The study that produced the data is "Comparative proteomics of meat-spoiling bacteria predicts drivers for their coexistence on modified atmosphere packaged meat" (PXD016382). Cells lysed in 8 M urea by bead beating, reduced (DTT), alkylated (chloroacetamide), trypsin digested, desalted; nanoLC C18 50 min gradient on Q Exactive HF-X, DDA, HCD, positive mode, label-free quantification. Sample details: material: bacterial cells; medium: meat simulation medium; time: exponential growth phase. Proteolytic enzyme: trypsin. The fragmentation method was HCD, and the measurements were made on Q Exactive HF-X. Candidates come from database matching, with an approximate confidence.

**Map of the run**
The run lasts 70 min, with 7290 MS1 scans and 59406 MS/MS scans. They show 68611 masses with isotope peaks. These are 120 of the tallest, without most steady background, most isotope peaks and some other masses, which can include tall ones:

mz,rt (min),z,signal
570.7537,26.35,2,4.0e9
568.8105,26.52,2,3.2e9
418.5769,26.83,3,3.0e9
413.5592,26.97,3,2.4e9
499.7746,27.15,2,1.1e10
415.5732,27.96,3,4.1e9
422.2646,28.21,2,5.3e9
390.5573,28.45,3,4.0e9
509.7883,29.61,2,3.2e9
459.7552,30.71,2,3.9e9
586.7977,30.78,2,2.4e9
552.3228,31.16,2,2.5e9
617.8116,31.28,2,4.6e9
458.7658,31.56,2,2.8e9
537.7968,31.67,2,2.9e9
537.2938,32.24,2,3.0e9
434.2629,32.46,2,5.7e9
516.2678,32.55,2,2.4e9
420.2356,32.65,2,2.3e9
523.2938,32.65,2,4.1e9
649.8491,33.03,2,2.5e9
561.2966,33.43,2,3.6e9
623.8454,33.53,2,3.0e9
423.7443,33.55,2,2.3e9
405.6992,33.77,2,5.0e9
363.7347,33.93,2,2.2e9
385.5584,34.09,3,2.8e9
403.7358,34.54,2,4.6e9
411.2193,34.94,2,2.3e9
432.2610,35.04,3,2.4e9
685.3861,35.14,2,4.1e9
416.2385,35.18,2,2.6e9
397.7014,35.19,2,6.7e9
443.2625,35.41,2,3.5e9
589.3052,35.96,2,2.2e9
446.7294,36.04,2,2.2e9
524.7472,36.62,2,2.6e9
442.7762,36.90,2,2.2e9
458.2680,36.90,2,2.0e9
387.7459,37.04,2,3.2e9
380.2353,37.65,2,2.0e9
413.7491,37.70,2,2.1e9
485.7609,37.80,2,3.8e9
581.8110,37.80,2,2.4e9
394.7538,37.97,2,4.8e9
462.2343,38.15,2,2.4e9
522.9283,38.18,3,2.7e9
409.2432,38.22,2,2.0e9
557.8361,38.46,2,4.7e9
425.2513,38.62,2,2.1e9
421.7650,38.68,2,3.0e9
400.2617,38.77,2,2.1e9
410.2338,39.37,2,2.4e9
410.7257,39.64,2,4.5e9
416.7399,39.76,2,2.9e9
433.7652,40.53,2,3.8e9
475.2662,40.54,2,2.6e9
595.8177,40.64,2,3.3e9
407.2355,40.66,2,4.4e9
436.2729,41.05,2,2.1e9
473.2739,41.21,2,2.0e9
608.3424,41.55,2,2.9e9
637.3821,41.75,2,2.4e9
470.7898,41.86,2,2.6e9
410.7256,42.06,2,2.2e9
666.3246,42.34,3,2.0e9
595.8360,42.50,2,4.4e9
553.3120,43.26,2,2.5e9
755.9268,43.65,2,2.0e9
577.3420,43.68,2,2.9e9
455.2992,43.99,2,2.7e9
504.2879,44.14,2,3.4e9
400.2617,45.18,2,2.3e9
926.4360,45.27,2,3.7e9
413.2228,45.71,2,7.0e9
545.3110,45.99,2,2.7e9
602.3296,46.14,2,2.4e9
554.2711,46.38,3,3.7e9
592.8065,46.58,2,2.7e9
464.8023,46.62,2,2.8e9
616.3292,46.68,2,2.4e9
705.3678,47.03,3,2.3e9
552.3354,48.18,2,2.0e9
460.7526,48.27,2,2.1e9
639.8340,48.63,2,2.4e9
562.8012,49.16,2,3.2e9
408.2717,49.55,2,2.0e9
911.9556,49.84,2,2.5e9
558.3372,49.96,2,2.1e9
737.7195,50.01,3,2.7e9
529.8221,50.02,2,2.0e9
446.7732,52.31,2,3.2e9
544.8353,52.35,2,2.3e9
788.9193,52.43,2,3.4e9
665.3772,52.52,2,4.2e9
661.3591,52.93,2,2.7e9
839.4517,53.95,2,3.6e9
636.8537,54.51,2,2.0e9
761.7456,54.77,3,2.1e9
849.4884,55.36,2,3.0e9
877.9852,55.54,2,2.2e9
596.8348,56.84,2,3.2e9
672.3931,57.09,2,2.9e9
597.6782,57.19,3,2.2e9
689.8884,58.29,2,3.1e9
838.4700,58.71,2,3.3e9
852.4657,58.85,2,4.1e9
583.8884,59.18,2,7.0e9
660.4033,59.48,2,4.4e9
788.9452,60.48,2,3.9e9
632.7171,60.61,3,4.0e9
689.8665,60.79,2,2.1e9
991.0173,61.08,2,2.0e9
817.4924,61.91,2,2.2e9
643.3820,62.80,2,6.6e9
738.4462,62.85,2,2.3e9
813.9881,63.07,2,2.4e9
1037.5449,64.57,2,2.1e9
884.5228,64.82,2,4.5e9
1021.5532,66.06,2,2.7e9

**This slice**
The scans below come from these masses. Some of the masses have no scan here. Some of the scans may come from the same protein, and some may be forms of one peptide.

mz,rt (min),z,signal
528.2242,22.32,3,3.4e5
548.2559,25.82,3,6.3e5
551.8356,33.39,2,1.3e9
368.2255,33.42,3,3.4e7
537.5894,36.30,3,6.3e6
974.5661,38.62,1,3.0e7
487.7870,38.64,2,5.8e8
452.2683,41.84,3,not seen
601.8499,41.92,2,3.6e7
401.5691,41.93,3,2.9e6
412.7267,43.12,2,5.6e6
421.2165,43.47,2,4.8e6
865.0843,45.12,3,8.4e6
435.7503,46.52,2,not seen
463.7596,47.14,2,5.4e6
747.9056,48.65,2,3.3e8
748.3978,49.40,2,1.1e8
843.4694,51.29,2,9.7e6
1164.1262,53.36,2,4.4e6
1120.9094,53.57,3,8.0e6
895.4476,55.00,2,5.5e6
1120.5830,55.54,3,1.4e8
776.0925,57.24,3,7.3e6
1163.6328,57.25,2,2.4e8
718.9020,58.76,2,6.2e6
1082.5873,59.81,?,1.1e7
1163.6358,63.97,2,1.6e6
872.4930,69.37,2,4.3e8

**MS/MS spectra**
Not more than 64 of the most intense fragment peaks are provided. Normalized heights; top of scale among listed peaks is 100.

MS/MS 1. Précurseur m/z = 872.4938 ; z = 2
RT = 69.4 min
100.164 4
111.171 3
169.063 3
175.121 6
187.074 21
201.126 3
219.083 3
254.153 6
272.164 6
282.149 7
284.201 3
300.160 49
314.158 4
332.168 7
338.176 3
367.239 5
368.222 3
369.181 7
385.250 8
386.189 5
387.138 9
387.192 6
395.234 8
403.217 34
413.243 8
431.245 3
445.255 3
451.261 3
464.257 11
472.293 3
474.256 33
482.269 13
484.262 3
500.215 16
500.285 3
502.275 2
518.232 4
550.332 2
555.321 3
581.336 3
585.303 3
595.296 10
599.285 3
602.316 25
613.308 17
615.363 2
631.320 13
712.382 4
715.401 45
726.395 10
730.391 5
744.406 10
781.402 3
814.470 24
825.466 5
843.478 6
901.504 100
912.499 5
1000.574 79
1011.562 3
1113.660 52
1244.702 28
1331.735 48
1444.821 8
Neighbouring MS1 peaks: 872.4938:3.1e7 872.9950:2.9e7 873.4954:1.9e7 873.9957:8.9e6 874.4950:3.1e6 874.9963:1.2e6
Assignment: EGLLSMLVSVLQAPMR
Probability: 0.99
Protein: Large ribosomal subunit protein uL10 (rplJ, A0A1D2L463)
Peaks accounted for: y8 (901.504); y9 (1000.574); y10 (1113.660); b3 (300.160); y12 (1331.735); y6 (715.401); y3 (403.217); y4 (474.256); y11 (1244.702); y5 (602.316); y7 (814.470); b2 (187.074); b6-H2O (613.308); b6 (631.320); b5-H2O (482.269); b7 (744.406); b7-H2O (726.395); b4-H2O (395.234); b4 (413.243); a4 (385.250); y13 (1444.821); int LSM (332.168); b3-H2O (282.149); a3 (272.164); y1 (175.121); b8 (843.478); b9-H2O (912.499); b8-H2O (825.466); y3-NH3 (386.189); int LSM-H2O (314.158); int LLSM (445.255); int SM (219.083); int GLL (284.201); y8++ (451.261); int LS (201.126); b10-H2O (1011.562); b2-H2O (169.063)

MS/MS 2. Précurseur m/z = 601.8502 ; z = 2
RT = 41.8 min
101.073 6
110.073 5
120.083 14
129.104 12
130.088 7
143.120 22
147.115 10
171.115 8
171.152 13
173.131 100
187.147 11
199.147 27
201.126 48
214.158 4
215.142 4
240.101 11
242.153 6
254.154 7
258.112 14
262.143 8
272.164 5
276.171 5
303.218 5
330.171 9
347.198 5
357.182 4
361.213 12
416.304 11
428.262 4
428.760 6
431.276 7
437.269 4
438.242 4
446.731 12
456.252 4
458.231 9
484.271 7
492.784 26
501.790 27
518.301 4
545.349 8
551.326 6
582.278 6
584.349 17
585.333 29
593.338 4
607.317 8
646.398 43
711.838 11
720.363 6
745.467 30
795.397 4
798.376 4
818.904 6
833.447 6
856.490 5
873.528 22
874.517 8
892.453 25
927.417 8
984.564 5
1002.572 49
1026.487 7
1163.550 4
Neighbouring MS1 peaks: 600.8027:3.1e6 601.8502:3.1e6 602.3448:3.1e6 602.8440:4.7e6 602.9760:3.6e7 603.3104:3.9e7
Assignment: TVEQVTELRK
Probability: 0.99
Protein: Large ribosomal subunit protein uL10 (rplJ, A0A1D2L463)
Peaks accounted for: a2 (173.131); y8 (1002.572); b2 (201.126); y5 (646.398); y6 (745.467); y8++ (501.790); y8-H2O++ (492.784); y7 (873.528); int EQ (258.112); y1-H2O (129.104); y3 (416.304); int EQ-H2O (240.101); y1 (147.115); b3 (330.171); b4 (458.231); y4 (545.349); y1-NH3 (130.088); immonium Q (101.073); y9++ (551.326); y8-H2O (984.564); y2 (303.218); y7++ (437.269); int VEQV (456.252); int VEQ (357.182); y7-H2O++ (428.262); parent-NH3++ (593.338)

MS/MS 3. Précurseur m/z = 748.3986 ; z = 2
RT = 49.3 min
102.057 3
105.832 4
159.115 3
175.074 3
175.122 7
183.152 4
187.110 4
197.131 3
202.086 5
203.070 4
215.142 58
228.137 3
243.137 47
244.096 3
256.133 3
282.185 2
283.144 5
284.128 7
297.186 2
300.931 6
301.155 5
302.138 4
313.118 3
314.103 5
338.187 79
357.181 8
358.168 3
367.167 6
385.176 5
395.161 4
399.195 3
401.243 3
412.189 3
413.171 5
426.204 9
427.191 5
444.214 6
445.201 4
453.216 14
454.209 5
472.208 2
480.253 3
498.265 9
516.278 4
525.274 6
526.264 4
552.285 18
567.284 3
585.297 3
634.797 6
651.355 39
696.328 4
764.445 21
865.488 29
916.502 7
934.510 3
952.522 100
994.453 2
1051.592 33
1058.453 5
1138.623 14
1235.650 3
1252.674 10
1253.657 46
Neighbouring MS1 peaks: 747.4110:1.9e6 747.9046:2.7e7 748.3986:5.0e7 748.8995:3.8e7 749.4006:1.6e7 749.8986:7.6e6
Assignment: LENSVSTIVVDYR with an M+1 precursor
Probability: 0.65
Next best: LEN[Deamidated]SVSTIVVDYR [0.25]
Deamidation and a 13C precursor both add about 1 Da.
Protein: Large ribosomal subunit protein uL10 (rplJ, A0A1D2L463)
Peaks accounted for (first sequence): y8 (952.522); y2 (338.187); a2 (215.142); b2 (243.137); y5 (651.355); y9 (1051.592); y7 (865.488); y6 (764.445); y4 (552.285); y3 (453.216); y10 (1138.623); y11 (1252.674); b4-H2O (426.204); b3 (357.181); y1 (175.122); b4 (444.214); b5-H2O (525.274); int NS (202.086); b4-NH3 (427.191); int NSV-H2O (283.144); int NSV (301.155); int SV (187.110); immonium E (102.057); y8-H2O (934.510); int SV-CO (159.115); y11-NH3 (1235.650); int EN (244.096); int VSTI (401.243)

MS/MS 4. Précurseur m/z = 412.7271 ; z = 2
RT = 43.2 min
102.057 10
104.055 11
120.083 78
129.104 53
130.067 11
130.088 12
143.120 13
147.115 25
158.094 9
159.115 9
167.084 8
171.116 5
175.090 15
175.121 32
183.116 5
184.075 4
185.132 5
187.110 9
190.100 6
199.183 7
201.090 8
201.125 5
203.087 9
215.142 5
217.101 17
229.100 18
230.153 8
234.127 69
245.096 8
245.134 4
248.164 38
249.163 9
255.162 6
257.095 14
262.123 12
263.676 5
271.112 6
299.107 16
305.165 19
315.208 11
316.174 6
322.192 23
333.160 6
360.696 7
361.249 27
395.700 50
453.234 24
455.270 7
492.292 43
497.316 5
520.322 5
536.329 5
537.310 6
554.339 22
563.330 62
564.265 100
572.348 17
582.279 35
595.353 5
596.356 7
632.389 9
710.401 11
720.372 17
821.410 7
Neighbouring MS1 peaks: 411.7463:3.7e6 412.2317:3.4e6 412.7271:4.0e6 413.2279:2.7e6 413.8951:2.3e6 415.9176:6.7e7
Assignment: NFAMLTK
Probability: 0.99
Protein: Large ribosomal subunit protein uL10 (rplJ, A0A1D2L463)
Peaks accounted for: immonium F (120.083); a2 (234.127); y5 (563.330); y1-H2O (129.104); y4 (492.292); y2 (248.164); y3 (361.249); y1 (147.115); a3 (305.165); y1-NH3 (130.088); b2 (262.123); immonium M (104.055); y6 (710.401); y2-H2O (230.153); b2-NH3 (245.096); int AML (316.174); b3 (333.160)

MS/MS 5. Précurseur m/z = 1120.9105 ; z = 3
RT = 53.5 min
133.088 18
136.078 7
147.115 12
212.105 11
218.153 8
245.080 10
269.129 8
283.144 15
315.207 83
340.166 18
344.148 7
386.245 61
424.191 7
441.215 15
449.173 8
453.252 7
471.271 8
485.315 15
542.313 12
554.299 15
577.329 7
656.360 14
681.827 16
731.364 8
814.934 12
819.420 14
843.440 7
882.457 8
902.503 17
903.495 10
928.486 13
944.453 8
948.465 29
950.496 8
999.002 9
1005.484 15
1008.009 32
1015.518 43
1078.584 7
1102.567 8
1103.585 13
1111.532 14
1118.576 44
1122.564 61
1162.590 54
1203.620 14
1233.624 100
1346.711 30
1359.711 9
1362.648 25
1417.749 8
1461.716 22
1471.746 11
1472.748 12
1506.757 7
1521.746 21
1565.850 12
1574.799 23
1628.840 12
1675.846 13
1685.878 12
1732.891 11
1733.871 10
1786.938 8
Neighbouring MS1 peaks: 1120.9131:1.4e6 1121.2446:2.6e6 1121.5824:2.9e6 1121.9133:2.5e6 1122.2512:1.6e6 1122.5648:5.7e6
Assignment: RAATAANYEGLN[Deamidated]EVLTGPNAIAFSNDDVVAPAK
Probability: 0.95
Protein: Large ribosomal subunit protein uL10 (rplJ, A0A1D2L463)
Peaks accounted for: y12 (1233.624); y3 (315.207); y4 (386.245); y11 (1162.590); b11 (1118.576); y10 (1015.518); b20++ (1008.009); y13 (1346.711); b9 (948.465); b13 (1362.648); b15 (1574.799); b14 (1461.716); int GPNA (340.166); b13++ (681.827); int PNA (283.144); b10 (1005.484); y5 (485.315); b8 (819.420); b7 (656.360); y9 (928.486); b16 (1675.846); y29-NH3++ (1472.748); y16++ (814.934); y16 (1628.840); y1 (147.115); y17 (1685.878); b6 (542.313); b17 (1732.891); int PN (212.105); int N[Deamidated]E (245.080); b20-H2O++ (999.002); y2 (218.153); y19++ (950.496); int GPN (269.129); y14 (1417.749); y18 (1786.938); b5 (471.271); b14++ (731.364); int N[Deamidated]EV (344.148); y17++ (843.440); immonium Y (136.078)

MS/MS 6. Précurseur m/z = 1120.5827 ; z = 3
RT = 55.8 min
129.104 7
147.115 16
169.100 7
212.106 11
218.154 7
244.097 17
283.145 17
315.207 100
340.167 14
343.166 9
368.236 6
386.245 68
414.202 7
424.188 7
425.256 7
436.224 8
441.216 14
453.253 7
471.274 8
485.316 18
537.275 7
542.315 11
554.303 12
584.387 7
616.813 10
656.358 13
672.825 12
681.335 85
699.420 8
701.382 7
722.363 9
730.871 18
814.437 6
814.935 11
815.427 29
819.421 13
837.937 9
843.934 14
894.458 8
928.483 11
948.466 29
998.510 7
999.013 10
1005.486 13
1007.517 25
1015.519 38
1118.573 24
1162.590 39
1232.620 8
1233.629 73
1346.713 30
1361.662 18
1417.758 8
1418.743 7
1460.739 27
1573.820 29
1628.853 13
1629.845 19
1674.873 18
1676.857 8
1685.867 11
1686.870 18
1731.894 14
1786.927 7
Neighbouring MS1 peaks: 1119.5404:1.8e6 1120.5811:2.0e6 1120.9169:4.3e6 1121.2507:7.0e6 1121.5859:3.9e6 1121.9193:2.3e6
Against scan 5, this peptide measures about 0.98 Da lighter. Shared peaks include that scan's y11, y12, y13, y14, y16, y16++, y17 and y18. Shifted by that mass, divided by the ion's charge: scan 5's b13 to 1361.662, b13++ to 681.335, b14 to 1460.739, b14++ to 730.871, b15 to 1573.820.
Assignment: RAATAANYEGLNEVLTGPNAIAFSNDDVVAPAK
Probability: 0.99
Protein: Large ribosomal subunit protein uL10 (rplJ, A0A1D2L463)
Peaks accounted for: y3 (315.207); b13++ (681.335); y12 (1233.629); y4 (386.245); y11 (1162.590); y10 (1015.519); y13 (1346.713); b9 (948.466); b15 (1573.820); b14 (1460.739); b20++ (1007.517); b11 (1118.573); y16 isotope (1629.845); b13 (1361.662); y17 isotope (1686.870); b16 (1674.873); b14++ (730.871); y5 (485.316); int PNA (283.145); int NE (244.097); y1 (147.115); int GPNA (340.167); b17 (1731.894); b7 (656.358); b10 (1005.486); b8 (819.421); y16 (1628.853); b13-NH3++ (672.825); y17 (1685.867); y9 (928.483); b6 (542.315); y16++ (814.935); int PN (212.106); b12++ (616.813); b20-NH3++ (999.013); b16++ (837.937); b14-NH3++ (722.363); int NEV (343.166); b12 (1232.620); y7 (699.420); y14 (1417.758); b5 (471.274); y6 (584.387); y2 (218.154); int AP (169.100); b20-H2O++ (998.510); int EGLN (414.202); y18 (1786.927); y1-H2O (129.104); y8 (814.437); y4-H2O (368.236)

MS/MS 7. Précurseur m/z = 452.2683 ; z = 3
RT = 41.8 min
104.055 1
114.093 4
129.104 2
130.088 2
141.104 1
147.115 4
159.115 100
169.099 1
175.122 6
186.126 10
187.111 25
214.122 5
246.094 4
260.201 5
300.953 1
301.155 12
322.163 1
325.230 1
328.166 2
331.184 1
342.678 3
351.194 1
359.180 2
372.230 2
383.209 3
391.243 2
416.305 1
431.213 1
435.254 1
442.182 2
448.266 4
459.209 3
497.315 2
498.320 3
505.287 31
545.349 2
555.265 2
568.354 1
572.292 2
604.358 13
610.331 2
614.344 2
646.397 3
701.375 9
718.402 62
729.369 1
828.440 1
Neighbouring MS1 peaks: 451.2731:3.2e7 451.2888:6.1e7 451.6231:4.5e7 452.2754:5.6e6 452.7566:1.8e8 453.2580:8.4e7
Assignment: GLT[Dehydrated]VEQVTELRK
Probability: 0.25
Next best: GLTVE[Dehydrated]QVTELRK [0.10]; something unlisted [0.65]
The fragments leave the site open.
Protein: Large ribosomal subunit protein uL10 (rplJ, A0A1D2L463), if the peptide is right
Peaks accounted for (first sequence): y1 (147.115); y5 (646.397); y1-H2O (129.104); y4 (545.349); y1-NH3 (130.088); b6 (610.331); y3 (416.305)

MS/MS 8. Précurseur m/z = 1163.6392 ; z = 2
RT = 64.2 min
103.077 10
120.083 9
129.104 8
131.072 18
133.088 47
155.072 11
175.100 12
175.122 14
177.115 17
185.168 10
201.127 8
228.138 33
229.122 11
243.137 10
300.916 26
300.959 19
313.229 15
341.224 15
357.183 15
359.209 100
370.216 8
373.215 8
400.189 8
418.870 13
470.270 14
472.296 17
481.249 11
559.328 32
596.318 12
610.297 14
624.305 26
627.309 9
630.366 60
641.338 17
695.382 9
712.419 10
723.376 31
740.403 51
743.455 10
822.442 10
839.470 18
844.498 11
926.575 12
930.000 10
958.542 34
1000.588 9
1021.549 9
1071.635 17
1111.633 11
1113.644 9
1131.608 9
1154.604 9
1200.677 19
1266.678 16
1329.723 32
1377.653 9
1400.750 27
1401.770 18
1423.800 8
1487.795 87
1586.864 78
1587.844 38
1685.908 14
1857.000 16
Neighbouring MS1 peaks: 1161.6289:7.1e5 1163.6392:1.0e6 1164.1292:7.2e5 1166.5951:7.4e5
Assignment: AGVIEGNVVSAEEINTIASLPSR
Probability: 0.99
Protein: Large ribosomal subunit protein uL10 (rplJ, A0A1D2L463)
Peaks accounted for: y3 (359.209); y14 (1487.795); y15 (1586.864); y6 (630.366); b8 (740.403); y9 (958.542); b3 (228.138); y12 (1329.723); y5 (559.328); b8-NH3 (723.376); y13 (1400.750); b7-NH3 (624.305); y11 (1200.677); b9 (839.470); y4 (472.296); b7 (641.338); y10 (1071.635); y18 (1857.000); a4 (313.229); b4 (341.224); int EIN (357.183); b5 (470.270); y1 (175.122); y8 (844.498); y7 (743.455); int IE (243.137); b9-NH3 (822.442); int SL (201.127); int EGNV (400.189); int GNVV (370.216); int TIAS (373.215)

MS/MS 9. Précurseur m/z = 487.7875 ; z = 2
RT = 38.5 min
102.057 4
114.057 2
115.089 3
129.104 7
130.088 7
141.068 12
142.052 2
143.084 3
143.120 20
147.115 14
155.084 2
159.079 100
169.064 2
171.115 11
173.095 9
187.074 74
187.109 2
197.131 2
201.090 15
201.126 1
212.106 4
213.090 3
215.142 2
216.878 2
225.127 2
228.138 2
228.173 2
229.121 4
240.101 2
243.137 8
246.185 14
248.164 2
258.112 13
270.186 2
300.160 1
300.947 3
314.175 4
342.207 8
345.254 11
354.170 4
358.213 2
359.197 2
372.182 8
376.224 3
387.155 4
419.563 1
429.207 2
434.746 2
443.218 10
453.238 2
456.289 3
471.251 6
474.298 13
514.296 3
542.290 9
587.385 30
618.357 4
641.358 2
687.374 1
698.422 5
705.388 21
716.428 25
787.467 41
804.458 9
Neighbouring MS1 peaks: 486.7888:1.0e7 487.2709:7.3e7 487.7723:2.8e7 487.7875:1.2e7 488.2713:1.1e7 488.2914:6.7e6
Assignment: GLVSEIQTK
Probability: 0.90
Protein: Large ribosomal subunit protein uL10 (rplJ, A0A1D2L463)
Peaks accounted for: y6 (705.388); a2 (143.120); y1 (147.115); b2 (171.115); y7 (804.458); y1-H2O (129.104); y1-NH3 (130.088); immonium E (102.057); y5 (618.357); y3 (376.224); y2 (248.164); y3-H2O (358.213); b3 (270.186); y3-NH3 (359.197); y6-H2O (687.374)
Further peaks fit a co-eluting peptide: DAAEIEVVK (2+, m/z 487.27): b2 (187.074); y2 (246.185); b3 (258.112); y3 (345.254); b4 (387.155); y4 (474.298); y5 (587.385); y6 (716.428); y7 (787.467)

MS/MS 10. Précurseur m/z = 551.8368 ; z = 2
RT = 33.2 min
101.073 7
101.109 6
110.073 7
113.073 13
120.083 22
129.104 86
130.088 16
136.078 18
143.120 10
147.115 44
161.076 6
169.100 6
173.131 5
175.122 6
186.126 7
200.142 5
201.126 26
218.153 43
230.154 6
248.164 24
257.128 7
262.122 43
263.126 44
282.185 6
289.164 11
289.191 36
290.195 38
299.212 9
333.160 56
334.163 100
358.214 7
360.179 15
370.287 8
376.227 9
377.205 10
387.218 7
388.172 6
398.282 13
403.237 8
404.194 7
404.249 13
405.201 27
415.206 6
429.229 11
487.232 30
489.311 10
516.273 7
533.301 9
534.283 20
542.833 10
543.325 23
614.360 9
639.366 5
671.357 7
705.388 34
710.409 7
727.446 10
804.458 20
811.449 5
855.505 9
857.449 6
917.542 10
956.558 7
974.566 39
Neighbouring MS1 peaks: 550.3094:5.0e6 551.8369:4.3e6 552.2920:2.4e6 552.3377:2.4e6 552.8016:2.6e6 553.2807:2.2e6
Against scan 9, this peptide measures about 128.10 Da heavier. Recurring here: scan 9's y1, y2, y3, y6 and y7. Moved by the same mass: scan 9's b2 to 299.212 (b3 here), b3 to 398.282 (b4 here).
Assignment: KGLVSEIQTK
Probability: 0.99
Protein: Large ribosomal subunit protein uL10 (rplJ, A0A1D2L463)
Peaks accounted for: y1-H2O (129.104); y1 (147.115); y9 (974.566); y6 (705.388); y2 (248.164); parent-NH3++ (543.325); y7 (804.458); y1-NH3 (130.088); b4 (398.282); parent-H2O++ (542.833); y4 (489.311); b7 (727.446); y8 (917.542); b8 (855.505); y3 (376.227); b6 (614.360); b3 (299.212); a4 (370.287); immonium Q (101.073); b2 (186.126); b9 (956.558); y3-H2O (358.214); b3-NH3 (282.185); y2-H2O (230.154); b2-NH3 (169.100); a1 (101.109)

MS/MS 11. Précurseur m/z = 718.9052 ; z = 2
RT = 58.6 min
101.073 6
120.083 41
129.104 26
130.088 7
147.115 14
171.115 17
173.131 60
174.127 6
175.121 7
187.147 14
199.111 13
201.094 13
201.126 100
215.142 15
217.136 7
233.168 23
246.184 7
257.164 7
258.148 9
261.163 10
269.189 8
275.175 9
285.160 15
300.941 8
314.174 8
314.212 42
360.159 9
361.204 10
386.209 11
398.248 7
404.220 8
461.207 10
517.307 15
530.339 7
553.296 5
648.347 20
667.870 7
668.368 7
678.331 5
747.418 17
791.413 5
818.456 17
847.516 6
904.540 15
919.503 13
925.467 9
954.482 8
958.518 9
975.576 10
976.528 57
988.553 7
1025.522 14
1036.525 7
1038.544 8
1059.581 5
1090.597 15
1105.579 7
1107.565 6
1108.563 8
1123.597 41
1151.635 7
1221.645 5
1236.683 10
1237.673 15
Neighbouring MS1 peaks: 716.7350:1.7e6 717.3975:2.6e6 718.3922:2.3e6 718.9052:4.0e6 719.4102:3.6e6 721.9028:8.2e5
Assignment: SLLFGTAVMLEQK
Probability: 0.99
Protein: 2-succinylbenzoate--CoA ligase (menE, A0A291KHQ6)
Peaks accounted for: b2 (201.126); a2 (173.131); y9 (976.528); b3 (314.212); y10 (1123.597); immonium F (120.083); y1-H2O (129.104); int LF-CO (233.168); y5 (648.347); int AV (171.115); y7 (818.456); y6 (747.418); y4 (517.307); y1 (147.115); y8 (919.503); y3-H2O (386.209); y11 (1236.683); int LF (261.163); y9-H2O (958.518); y2 (275.175); y2-NH3 (258.148); y3 (404.220); y1-NH3 (130.088); y2-H2O (257.164); y10-H2O (1105.579); immonium Q (101.073); y10-H2O++ (553.296)
Further peaks fit a co-eluting peptide: AELVAYLTTDWR (2+, m/z 719.38): y1 (175.121); b3 (314.174); y2 (361.204); y5 (678.331); y6 (791.413); y7 (954.482); y8 (1025.522); y10 (1237.673)

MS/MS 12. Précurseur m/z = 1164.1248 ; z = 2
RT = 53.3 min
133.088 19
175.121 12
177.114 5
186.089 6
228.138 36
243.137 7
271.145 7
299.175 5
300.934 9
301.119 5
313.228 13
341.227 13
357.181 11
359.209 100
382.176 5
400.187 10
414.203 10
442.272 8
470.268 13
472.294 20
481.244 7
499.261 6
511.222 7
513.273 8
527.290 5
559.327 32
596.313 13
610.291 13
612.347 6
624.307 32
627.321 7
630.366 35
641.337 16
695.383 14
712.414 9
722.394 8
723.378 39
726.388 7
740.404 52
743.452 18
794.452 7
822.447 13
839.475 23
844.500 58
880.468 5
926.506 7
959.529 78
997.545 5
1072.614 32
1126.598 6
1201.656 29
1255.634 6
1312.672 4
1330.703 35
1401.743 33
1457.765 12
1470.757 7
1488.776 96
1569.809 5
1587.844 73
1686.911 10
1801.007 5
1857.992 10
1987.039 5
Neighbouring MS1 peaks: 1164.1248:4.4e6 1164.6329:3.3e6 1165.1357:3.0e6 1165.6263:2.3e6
Relative to scan 8, this peptide measures about 0.97 Da heavier. Recurring here: that scan's b9, y1, y3, y4, y5, y6, y7 and y8. Shifted by that mass: scan 8's y9 to 959.529, y10 to 1072.614, y11 to 1201.656, y12 to 1330.703, y13 to 1401.743.
Assignment: AGVIEGNVVSAEEIN[Deamidated]TIASLPSR
Probability: 0.99
Protein: Large ribosomal subunit protein uL10 (rplJ, A0A1D2L463)
Peaks accounted for: y3 (359.209); y14 (1488.776); y9 (959.529); y15 (1587.844); y8 (844.500); b8 (740.404); b8-NH3 (723.378); b3 (228.138); y6 (630.366); y12 (1330.703); y13 (1401.743); b7-NH3 (624.307); y10 (1072.614); y5 (559.327); y11 (1201.656); b9 (839.475); y4 (472.294); y7 (743.452); b7 (641.337); a4 (313.228); b4 (341.227); b5 (470.268); b9-NH3 (822.447); y1 (175.121); y18 (1857.992); int EGNV (400.187); int IEGN (414.203); y16 (1686.911); a8 (712.414); b8-H2O (722.394); a5 (442.272); int IE (243.137); b10 (926.506); y14-H2O (1470.757); int GNV (271.145); b13 (1255.634); b12 (1126.598); b11 (997.545); int EGN (301.119); y19 (1987.039); b6 (527.290)

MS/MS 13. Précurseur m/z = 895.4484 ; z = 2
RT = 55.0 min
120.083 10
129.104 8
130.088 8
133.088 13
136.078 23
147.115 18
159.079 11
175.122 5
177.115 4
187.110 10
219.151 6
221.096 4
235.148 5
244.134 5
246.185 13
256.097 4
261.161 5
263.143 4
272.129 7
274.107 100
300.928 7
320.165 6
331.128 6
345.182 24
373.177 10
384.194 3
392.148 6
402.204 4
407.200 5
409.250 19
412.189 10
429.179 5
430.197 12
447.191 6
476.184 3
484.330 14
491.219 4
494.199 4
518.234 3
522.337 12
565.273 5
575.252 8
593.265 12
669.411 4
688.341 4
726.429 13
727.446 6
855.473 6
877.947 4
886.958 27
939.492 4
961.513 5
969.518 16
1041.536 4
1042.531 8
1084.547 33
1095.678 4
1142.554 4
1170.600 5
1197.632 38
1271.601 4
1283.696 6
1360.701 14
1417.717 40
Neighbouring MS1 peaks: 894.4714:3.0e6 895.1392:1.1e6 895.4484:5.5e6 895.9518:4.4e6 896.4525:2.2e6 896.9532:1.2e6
Assignment: TGDVGYLDNEGFLYVK
Probability: 0.99
Protein: 2-succinylbenzoate--CoA ligase (menE, A0A291KHQ6)
Peaks accounted for: b3 (274.107); y12 (1417.717); y10 (1197.632); y9 (1084.547); a4 (345.182); immonium Y (136.078); y3 (409.250); y1 (147.115); y8 (969.518); y11 (1360.701); y2 (246.185); y6 (726.429); b5 (430.197); y4 (522.337); b6 (593.265); b2 (159.079); b4 (373.177); b5-H2O (412.189); immonium F (120.083); y1-NH3 (130.088); b6-H2O (575.252); y1-H2O (129.104); int GDV (272.129); int VGY (320.165); y7 (855.473); int YV-CO (235.148); a6 (565.273); int FL (261.161); y5 (669.411); int GY (221.096); int YV (263.143); b7-H2O (688.341); a5 (402.204); b3-H2O (256.097)

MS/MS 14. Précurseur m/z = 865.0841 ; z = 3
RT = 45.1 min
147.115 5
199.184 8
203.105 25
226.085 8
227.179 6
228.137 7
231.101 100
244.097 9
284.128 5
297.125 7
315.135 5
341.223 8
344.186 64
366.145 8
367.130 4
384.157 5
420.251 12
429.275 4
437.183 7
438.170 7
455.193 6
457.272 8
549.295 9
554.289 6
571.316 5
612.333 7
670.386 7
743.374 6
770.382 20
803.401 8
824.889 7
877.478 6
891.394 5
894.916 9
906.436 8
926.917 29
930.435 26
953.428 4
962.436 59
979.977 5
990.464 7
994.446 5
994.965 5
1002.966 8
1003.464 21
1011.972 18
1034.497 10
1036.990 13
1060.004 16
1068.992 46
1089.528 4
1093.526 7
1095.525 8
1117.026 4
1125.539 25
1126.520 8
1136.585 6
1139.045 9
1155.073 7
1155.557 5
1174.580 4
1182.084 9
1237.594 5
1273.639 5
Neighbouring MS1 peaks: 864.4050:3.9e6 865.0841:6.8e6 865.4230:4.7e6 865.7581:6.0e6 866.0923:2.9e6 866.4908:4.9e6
Assignment: TEIINVAGM[Oxidation]SC[Carbamidomethyl]QHC[Carbamidomethyl]VNTIESSVK
Probability: 0.99
Protein: Copper chaperone (copZ, A0A1D2K511)
Peaks accounted for: b2 (231.101); b3 (344.186); y17++ (962.436); y19++ (1068.992); y16++ (926.917); y17-CH4SO++ (930.435); y20++ (1125.539); a2 (203.105); y18-NH3++ (1003.464); y18++ (1011.972); y19-CH4SO++ (1036.990); y4 (420.251); y16-CH4SO++ (894.916); y5 (549.295); y21++ (1182.084); b4 (457.272); y18-H2O++ (1002.966); int II-CO (199.184); int IIN (341.223); int IN (228.137); b6 (670.386); y14++ (824.889); y8 (877.478); int II (227.179); b5-NH3 (554.289); y10 (1136.585); y1 (147.115); y18-CH4SO++ (979.977); y22-H2O++ (1237.594); y11 (1273.639); b5 (571.316); a4 (429.275); y20-NH3++ (1117.026); y17-H2O++ (953.428)
Further peaks fit a co-eluting peptide: ENASAIEQDSATHFVVQDETENR (3+, m/z 864.07): b2 (244.097); b3 (315.135); y7 (891.394); y8 (990.464); y9 (1089.528)

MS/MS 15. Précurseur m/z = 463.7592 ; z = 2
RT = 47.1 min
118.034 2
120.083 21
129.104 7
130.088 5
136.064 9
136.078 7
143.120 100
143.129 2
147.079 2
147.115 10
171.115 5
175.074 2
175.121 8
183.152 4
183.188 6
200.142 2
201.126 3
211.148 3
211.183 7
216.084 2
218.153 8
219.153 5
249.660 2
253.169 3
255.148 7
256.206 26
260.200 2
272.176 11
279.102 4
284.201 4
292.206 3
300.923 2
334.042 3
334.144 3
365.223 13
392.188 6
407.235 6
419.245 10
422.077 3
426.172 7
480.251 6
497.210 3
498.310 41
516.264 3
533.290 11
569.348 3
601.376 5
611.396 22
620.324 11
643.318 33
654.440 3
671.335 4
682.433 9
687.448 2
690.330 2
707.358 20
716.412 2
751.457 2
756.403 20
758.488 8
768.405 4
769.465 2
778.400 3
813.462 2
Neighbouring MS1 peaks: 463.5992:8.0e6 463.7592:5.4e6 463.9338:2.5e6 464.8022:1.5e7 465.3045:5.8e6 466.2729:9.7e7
Assignment: [Carbamidomethyl]-ILYDFAK
Probability: 0.90
Protein: Large ribosomal subunit protein uL10 (rplJ, A0A1D2L463)
Peaks accounted for: a1 (143.120); y5 (643.318); a2 (256.206); immonium F (120.083); y6 (756.403); y3 (365.223); y1 (147.115); y2 (218.153); y1-H2O (129.104); immonium Y (136.078); int YDF (426.172); y4 (480.251); int LYD (392.188); y1-NH3 (130.088); b1 (171.115); int YD (279.102); b2 (284.201); int DFA (334.144); y2-NH3 (201.126); int YDFA (497.210); y2-H2O (200.142)

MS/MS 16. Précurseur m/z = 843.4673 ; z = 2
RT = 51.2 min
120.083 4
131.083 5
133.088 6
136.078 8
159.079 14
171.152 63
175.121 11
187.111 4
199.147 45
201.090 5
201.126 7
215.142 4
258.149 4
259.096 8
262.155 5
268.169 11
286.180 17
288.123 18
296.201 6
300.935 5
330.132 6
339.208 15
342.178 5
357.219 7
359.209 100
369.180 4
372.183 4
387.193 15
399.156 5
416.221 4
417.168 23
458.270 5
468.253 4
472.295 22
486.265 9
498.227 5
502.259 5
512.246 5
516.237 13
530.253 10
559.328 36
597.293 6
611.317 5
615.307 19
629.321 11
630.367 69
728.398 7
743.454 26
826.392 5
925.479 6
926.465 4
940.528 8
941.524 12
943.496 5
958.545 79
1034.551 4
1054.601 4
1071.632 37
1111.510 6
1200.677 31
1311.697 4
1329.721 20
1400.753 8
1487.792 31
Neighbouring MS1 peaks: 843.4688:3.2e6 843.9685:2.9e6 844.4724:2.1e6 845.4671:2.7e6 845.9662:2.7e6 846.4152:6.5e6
Against scan 8, this peptide measures about 640.34 Da lighter. Recurring here: that scan's y6, y7, y9, y10, y11, y12, y13 and y14.
Assignment: VVSAEEINTIASLPSR
Probability: 0.99
Protein: Large ribosomal subunit protein uL10 (rplJ, A0A1D2L463)
Peaks accounted for: y3 (359.209); y9 (958.545); y6 (630.367); a2 (171.152); b2 (199.147); y10 (1071.632); y5 (559.328); y11 (1200.677); y14 (1487.792); y7 (743.454); int SAEE (417.168); y4 (472.295); y12 (1329.721); b6 (615.307); int SAE (288.123); b3 (286.180); b4-H2O (339.208); int VSAE (387.193); int SA (159.079); y9-NH3 (941.524); b3-H2O (268.169); y1 (175.121); b5 (486.265); int EE (259.096); y13 (1400.753); y9-H2O (940.528); b4 (357.219); b7 (728.398); int SL (201.126); b6-H2O (597.293); int AEE (330.132); b9-H2O (925.479); y3-NH3 (342.178); y2 (262.155); int SA-CO (131.083); a5 (458.270); int AE (201.090); int EEI (372.183); b5-H2O (468.253); int VS (187.111); y10-NH3 (1054.601); b9-NH3 (926.465); int TI (215.142); int VSA (258.149)

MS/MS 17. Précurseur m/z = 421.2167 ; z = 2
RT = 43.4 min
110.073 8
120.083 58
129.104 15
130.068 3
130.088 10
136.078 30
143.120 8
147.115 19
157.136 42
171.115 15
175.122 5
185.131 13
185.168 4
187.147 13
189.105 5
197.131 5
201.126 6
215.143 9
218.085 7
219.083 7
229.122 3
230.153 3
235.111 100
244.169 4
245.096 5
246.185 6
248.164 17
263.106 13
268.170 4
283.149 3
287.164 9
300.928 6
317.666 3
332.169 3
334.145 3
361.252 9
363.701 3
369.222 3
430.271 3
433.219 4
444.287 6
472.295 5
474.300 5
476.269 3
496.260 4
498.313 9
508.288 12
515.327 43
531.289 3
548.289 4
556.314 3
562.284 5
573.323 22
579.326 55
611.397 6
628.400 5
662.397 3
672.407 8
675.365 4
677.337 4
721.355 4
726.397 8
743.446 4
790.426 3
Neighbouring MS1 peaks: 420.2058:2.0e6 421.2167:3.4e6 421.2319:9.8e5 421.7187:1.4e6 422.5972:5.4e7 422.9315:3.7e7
Compared with scan 4, this peptide measures about 16.98 Da heavier. Recurring here: that scan's y1, y2 and y3.
Assignment: N[Deamidated]FAM[Oxidation]LTK
Probability: 0.99
Protein: Large ribosomal subunit protein uL10 (rplJ, A0A1D2L463)
Peaks accounted for: a2 (235.111); immonium F (120.083); y5 (579.326); y5-CH4SO (515.327); y1 (147.115); y2 (248.164); y1-H2O (129.104); int LT-CO (187.147); b2 (263.106); y4 (508.288); y1-NH3 (130.088); y3 (361.252); int LT (215.143); y6 (726.397); int AM[Oxidation] (219.083); y4-CH4SO (444.287); int LT-H2O (197.131); b2-H2O (245.096); int AM[Oxidation]LT (433.219); int AM[Oxidation]L (332.169); y6++ (363.701); y6-CH4SO (662.397); y2-H2O (230.153); b3 (334.145)

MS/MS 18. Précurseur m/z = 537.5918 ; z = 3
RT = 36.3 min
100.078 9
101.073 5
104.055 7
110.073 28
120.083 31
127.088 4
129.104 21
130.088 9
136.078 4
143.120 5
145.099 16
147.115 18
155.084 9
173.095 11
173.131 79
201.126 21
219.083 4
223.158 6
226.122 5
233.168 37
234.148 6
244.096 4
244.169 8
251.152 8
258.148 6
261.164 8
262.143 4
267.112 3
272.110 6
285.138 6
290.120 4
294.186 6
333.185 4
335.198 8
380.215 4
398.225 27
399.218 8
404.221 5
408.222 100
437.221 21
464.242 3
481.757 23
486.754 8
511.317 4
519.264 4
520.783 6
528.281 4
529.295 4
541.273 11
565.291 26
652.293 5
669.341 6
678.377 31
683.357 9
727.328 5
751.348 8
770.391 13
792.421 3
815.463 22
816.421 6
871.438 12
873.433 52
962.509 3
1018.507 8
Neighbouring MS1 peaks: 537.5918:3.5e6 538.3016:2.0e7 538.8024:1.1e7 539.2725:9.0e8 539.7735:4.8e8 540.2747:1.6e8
Assignment: ATASMMFTSGSTGHPK
Probability: 0.90
Protein: 2-succinylbenzoate--CoA ligase (menE, A0A291KHQ6)
Peaks accounted for: immonium F (120.083); immonium H (110.073); y1-H2O (129.104); y1 (147.115); a2 (145.099); y8 (770.391); y9 (871.438); b2 (173.095); y7 (683.357); y1-NH3 (130.088); b2-H2O (155.084); y10 (1018.507); y2 (244.169); immonium M (104.055); int ASM-H2O (272.110); b3-H2O (226.122); int ASM (290.120)

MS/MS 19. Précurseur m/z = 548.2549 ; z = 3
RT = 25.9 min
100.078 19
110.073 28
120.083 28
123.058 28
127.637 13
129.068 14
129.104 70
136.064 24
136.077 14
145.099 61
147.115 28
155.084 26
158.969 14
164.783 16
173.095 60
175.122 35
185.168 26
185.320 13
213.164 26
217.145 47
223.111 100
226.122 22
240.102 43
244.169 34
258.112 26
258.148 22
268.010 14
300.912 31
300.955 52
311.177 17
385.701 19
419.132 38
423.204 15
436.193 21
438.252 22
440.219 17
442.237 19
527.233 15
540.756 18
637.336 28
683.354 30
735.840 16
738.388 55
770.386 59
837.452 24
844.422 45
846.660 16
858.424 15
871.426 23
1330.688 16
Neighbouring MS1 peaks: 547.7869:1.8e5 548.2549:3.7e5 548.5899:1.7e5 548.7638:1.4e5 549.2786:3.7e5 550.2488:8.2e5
Compared with scan 18, the neutral mass is about 31.99 Da heavier. Recurring here: scan 18's b2, y1, y2, y7, y8 and y9.
Assignment: ATASM[Oxidation]M[Oxidation]FTSGSTGHPK
Probability: 0.90
Protein: 2-succinylbenzoate--CoA ligase (menE, A0A291KHQ6)
Peaks accounted for: y1-H2O (129.104); a2 (145.099); b2 (173.095); y8 (770.386); y2 (244.169); y7 (683.354); y1 (147.115); immonium H (110.073); immonium F (120.083); b2-H2O (155.084); y9 (871.426); b3-H2O (226.122); y4 (438.252); y8++ (385.701); y14++ (735.840)

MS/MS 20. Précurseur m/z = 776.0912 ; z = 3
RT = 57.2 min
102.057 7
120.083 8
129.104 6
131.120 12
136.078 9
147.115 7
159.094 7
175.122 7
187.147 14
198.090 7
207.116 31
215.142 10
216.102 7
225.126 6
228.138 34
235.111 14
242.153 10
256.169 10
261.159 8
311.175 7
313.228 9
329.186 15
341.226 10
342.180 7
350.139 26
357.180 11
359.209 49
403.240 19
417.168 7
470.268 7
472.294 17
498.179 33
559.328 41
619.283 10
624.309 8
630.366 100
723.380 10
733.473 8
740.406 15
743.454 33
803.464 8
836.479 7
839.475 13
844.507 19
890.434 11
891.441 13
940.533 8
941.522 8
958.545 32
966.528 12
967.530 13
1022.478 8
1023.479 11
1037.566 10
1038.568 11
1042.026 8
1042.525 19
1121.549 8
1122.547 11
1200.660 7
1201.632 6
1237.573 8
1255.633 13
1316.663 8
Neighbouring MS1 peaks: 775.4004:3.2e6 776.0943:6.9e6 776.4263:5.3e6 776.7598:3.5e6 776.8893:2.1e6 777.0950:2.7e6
The same neutral mass as scan 8, in a different charge state, but 7 min earlier. Recurring here: scan 8's y1, y3, y4, y5, y6, y7, y8 and y9.
Assignment: AGVIEGNVVSAEEINTIASLPSR
Probability: 0.99
Protein: Large ribosomal subunit protein uL10 (rplJ, A0A1D2L463)
Peaks accounted for: y6 (630.366); y3 (359.209); y5 (559.328); b3 (228.138); y7 (743.454); y9 (958.545); y8 (844.507); y4 (472.294); b8 (740.406); int INT (329.186); int TI-CO (187.147); b13 (1255.633); b9 (839.475); int EIN (357.180); b4 (341.226); int TI (215.142); b8-NH3 (723.380); a4 (313.228); y9-H2O (940.533); y9-NH3 (941.522); b7-NH3 (624.309); y3-NH3 (342.180); y1 (175.122); int SAEE (417.168); immonium E (102.057); b5 (470.268); int INT-H2O (311.175); int NT-H2O (198.090); int NT (216.102)

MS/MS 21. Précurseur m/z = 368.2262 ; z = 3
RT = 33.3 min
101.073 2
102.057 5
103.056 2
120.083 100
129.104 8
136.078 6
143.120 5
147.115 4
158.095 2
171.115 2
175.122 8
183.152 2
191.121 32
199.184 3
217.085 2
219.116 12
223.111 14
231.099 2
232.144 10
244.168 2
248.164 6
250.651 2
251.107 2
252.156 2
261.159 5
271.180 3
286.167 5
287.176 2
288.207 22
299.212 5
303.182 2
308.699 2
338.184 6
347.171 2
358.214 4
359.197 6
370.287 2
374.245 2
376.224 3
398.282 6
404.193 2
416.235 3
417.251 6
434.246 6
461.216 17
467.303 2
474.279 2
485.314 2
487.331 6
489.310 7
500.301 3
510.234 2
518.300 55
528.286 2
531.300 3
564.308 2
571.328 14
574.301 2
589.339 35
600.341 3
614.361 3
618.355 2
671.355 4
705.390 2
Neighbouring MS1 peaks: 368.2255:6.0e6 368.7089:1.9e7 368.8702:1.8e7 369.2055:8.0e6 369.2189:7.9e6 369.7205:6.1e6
Same neutral mass as scan 10, at another charge and at about the same time. Shared peaks include scan 10's b3, b4, b6, y1, y2, y3, y4 and y6.
Assignment: KGLVSEIQTK
Probability: 0.90
Protein: Large ribosomal subunit protein uL10 (rplJ, A0A1D2L463)
Peaks accounted for: y1-H2O (129.104); y4 (489.310); b4 (398.282); y3-NH3 (359.197); y2 (248.164); b3 (299.212); immonium E (102.057); y3-H2O (358.214); y1 (147.115); b6 (614.361); y3 (376.224); y5-H2O (600.341); y5 (618.355); a4 (370.287); immonium Q (101.073); b5-H2O (467.303); y6 (705.390); b5 (485.314)

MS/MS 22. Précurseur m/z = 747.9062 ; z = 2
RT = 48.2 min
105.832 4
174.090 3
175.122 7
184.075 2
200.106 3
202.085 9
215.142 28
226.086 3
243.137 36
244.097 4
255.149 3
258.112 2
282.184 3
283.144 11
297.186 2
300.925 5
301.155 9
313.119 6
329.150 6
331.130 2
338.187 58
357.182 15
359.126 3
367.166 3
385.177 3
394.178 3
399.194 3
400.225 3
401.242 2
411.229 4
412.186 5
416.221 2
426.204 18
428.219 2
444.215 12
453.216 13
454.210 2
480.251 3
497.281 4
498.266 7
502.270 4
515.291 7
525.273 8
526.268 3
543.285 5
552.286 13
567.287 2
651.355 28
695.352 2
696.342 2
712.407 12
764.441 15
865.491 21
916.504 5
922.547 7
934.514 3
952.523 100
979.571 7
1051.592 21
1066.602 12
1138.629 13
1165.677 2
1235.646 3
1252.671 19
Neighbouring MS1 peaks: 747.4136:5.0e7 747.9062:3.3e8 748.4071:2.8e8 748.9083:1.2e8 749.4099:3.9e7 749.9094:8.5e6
Assignment: LENSVSTIVVDYR
Probability: 0.99
Protein: Large ribosomal subunit protein uL10 (rplJ, A0A1D2L463)
Peaks accounted for: y8 (952.523); y2 (338.187); b2 (243.137); a2 (215.142); y5 (651.355); y9 (1051.592); y7 (865.491); y11 (1252.671); b4-H2O (426.204); y6 (764.441); b3 (357.182); y3 (453.216); y4 (552.286); y10 (1138.629); b4 (444.215); int NSV-H2O (283.144); int NS (202.085); int NSV (301.155); b5-H2O (525.273); a5 (515.291); y1 (175.122); int ENS-H2O (313.119); b5 (543.285); int EN (244.097); int NS-CO (174.090); y8-H2O (934.514); y11-NH3 (1235.646); int EN-H2O (226.086); a4 (416.221); int VSTI (401.242); int NS-H2O (184.075); int ENS (331.130)
Further peaks fit a co-eluting peptide: AGAEVSGPIPLPTER (2+, m/z 747.41): b3 (200.106); b4 (329.150); b5 (428.219); y4 (502.270); y6 (712.407); y8 (922.547); y9 (979.571); y10 (1066.602); y11 (1165.677)

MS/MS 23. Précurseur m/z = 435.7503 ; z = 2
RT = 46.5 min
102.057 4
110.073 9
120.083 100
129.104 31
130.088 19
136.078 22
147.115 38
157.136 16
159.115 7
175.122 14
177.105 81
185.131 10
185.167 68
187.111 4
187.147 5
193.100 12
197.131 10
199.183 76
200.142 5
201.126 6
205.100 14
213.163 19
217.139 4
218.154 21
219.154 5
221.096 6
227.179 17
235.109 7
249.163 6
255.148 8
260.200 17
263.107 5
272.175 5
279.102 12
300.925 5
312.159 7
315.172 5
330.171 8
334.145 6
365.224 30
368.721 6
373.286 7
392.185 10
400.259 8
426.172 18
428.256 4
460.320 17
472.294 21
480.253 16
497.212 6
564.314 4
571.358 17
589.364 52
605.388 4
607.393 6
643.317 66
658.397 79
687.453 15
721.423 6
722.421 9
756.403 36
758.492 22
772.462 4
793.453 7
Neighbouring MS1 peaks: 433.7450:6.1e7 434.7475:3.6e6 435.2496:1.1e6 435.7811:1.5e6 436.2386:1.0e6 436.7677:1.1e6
Assignment: ILYDFAK with an M+1 precursor
Probability: 0.99
Protein: Large ribosomal subunit protein uL10 (rplJ, A0A1D2L463)
Peaks accounted for: immonium F (120.083); a2 (199.183); y5 (643.317); y1 (147.115); y6 (756.403); y1-H2O (129.104); y3 (365.224); immonium Y (136.078); y2 (218.154); y1-NH3 (130.088); int YDF (426.172); b2 (227.179); y4 (480.253); int LYD (392.185); int DFA (334.145); y2-NH3 (201.126); int YDFA (497.212); y2-H2O (200.142)

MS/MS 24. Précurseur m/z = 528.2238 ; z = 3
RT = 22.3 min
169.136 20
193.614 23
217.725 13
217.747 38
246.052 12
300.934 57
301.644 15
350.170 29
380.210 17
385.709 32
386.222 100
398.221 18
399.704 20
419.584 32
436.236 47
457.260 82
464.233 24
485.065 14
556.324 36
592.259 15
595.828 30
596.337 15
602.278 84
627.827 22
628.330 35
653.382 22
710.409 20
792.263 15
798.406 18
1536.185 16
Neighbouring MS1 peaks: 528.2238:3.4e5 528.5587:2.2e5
Assignment: not identified

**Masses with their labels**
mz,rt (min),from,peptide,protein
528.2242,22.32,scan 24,not assigned,-
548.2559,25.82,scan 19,ATASM[Oxidation]M[Oxidation]FTSGSTGHPK,menE
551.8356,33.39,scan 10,KGLVSEIQTK,rplJ
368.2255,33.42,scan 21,KGLVSEIQTK,rplJ
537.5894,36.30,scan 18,ATASMMFTSGSTGHPK,menE
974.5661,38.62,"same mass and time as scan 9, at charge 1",GLVSEIQTK,rplJ
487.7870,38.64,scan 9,GLVSEIQTK,rplJ
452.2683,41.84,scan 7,GLT[Dehydrated]VEQVTELRK (only a guess),"rplJ, if the peptide is right"
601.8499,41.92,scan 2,TVEQVTELRK,rplJ
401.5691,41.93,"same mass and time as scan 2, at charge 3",TVEQVTELRK,rplJ
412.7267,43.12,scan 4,NFAMLTK,rplJ
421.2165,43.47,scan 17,N[Deamidated]FAM[Oxidation]LTK,rplJ
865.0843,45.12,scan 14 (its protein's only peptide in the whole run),TEIINVAGM[Oxidation]SC[Carbamidomethyl]QHC[Carbamidomethyl]VNTIESSVK,copZ (rests on one peptide)
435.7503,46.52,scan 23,ILYDFAK with an M+1 precursor,rplJ
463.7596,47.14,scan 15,[Carbamidomethyl]-ILYDFAK,rplJ
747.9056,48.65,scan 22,LENSVSTIVVDYR,rplJ
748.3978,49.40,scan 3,LENSVSTIVVDYR with an M+1 precursor (uncertain),rplJ
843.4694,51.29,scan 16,VVSAEEINTIASLPSR,rplJ
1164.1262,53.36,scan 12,AGVIEGNVVSAEEIN[Deamidated]TIASLPSR,rplJ
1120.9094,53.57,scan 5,RAATAANYEGLN[Deamidated]EVLTGPNAIAFSNDDVVAPAK,rplJ
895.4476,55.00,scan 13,TGDVGYLDNEGFLYVK,menE
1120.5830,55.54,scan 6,RAATAANYEGLNEVLTGPNAIAFSNDDVVAPAK,rplJ
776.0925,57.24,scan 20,AGVIEGNVVSAEEINTIASLPSR,rplJ
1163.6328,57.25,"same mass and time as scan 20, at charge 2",AGVIEGNVVSAEEINTIASLPSR,rplJ
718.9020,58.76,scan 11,SLLFGTAVMLEQK,menE
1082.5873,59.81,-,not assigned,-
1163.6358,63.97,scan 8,AGVIEGNVVSAEEINTIASLPSR,rplJ
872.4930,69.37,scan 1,EGLLSMLVSVLQAPMR,rplJ

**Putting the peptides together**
- Scans 1, 2, 3, 4, 5, 6, 8, 9, 10, 12, 15, 16, 17, 20, 21, 22 and 23: 10 peptides of Large ribosomal subunit protein uL10 (rplJ, A0A1D2L463). These scans cover residues 11-33, 36-45, 64-103 and 112-157 of its 168 residues. Scan 7 may belong here too.
- Scans 11, 13, 18 and 19: 3 peptides of 2-succinylbenzoate--CoA ligase (menE, A0A291KHQ6). These scans cover residues 145-160, 206-218 and 363-378 of its 478 residues.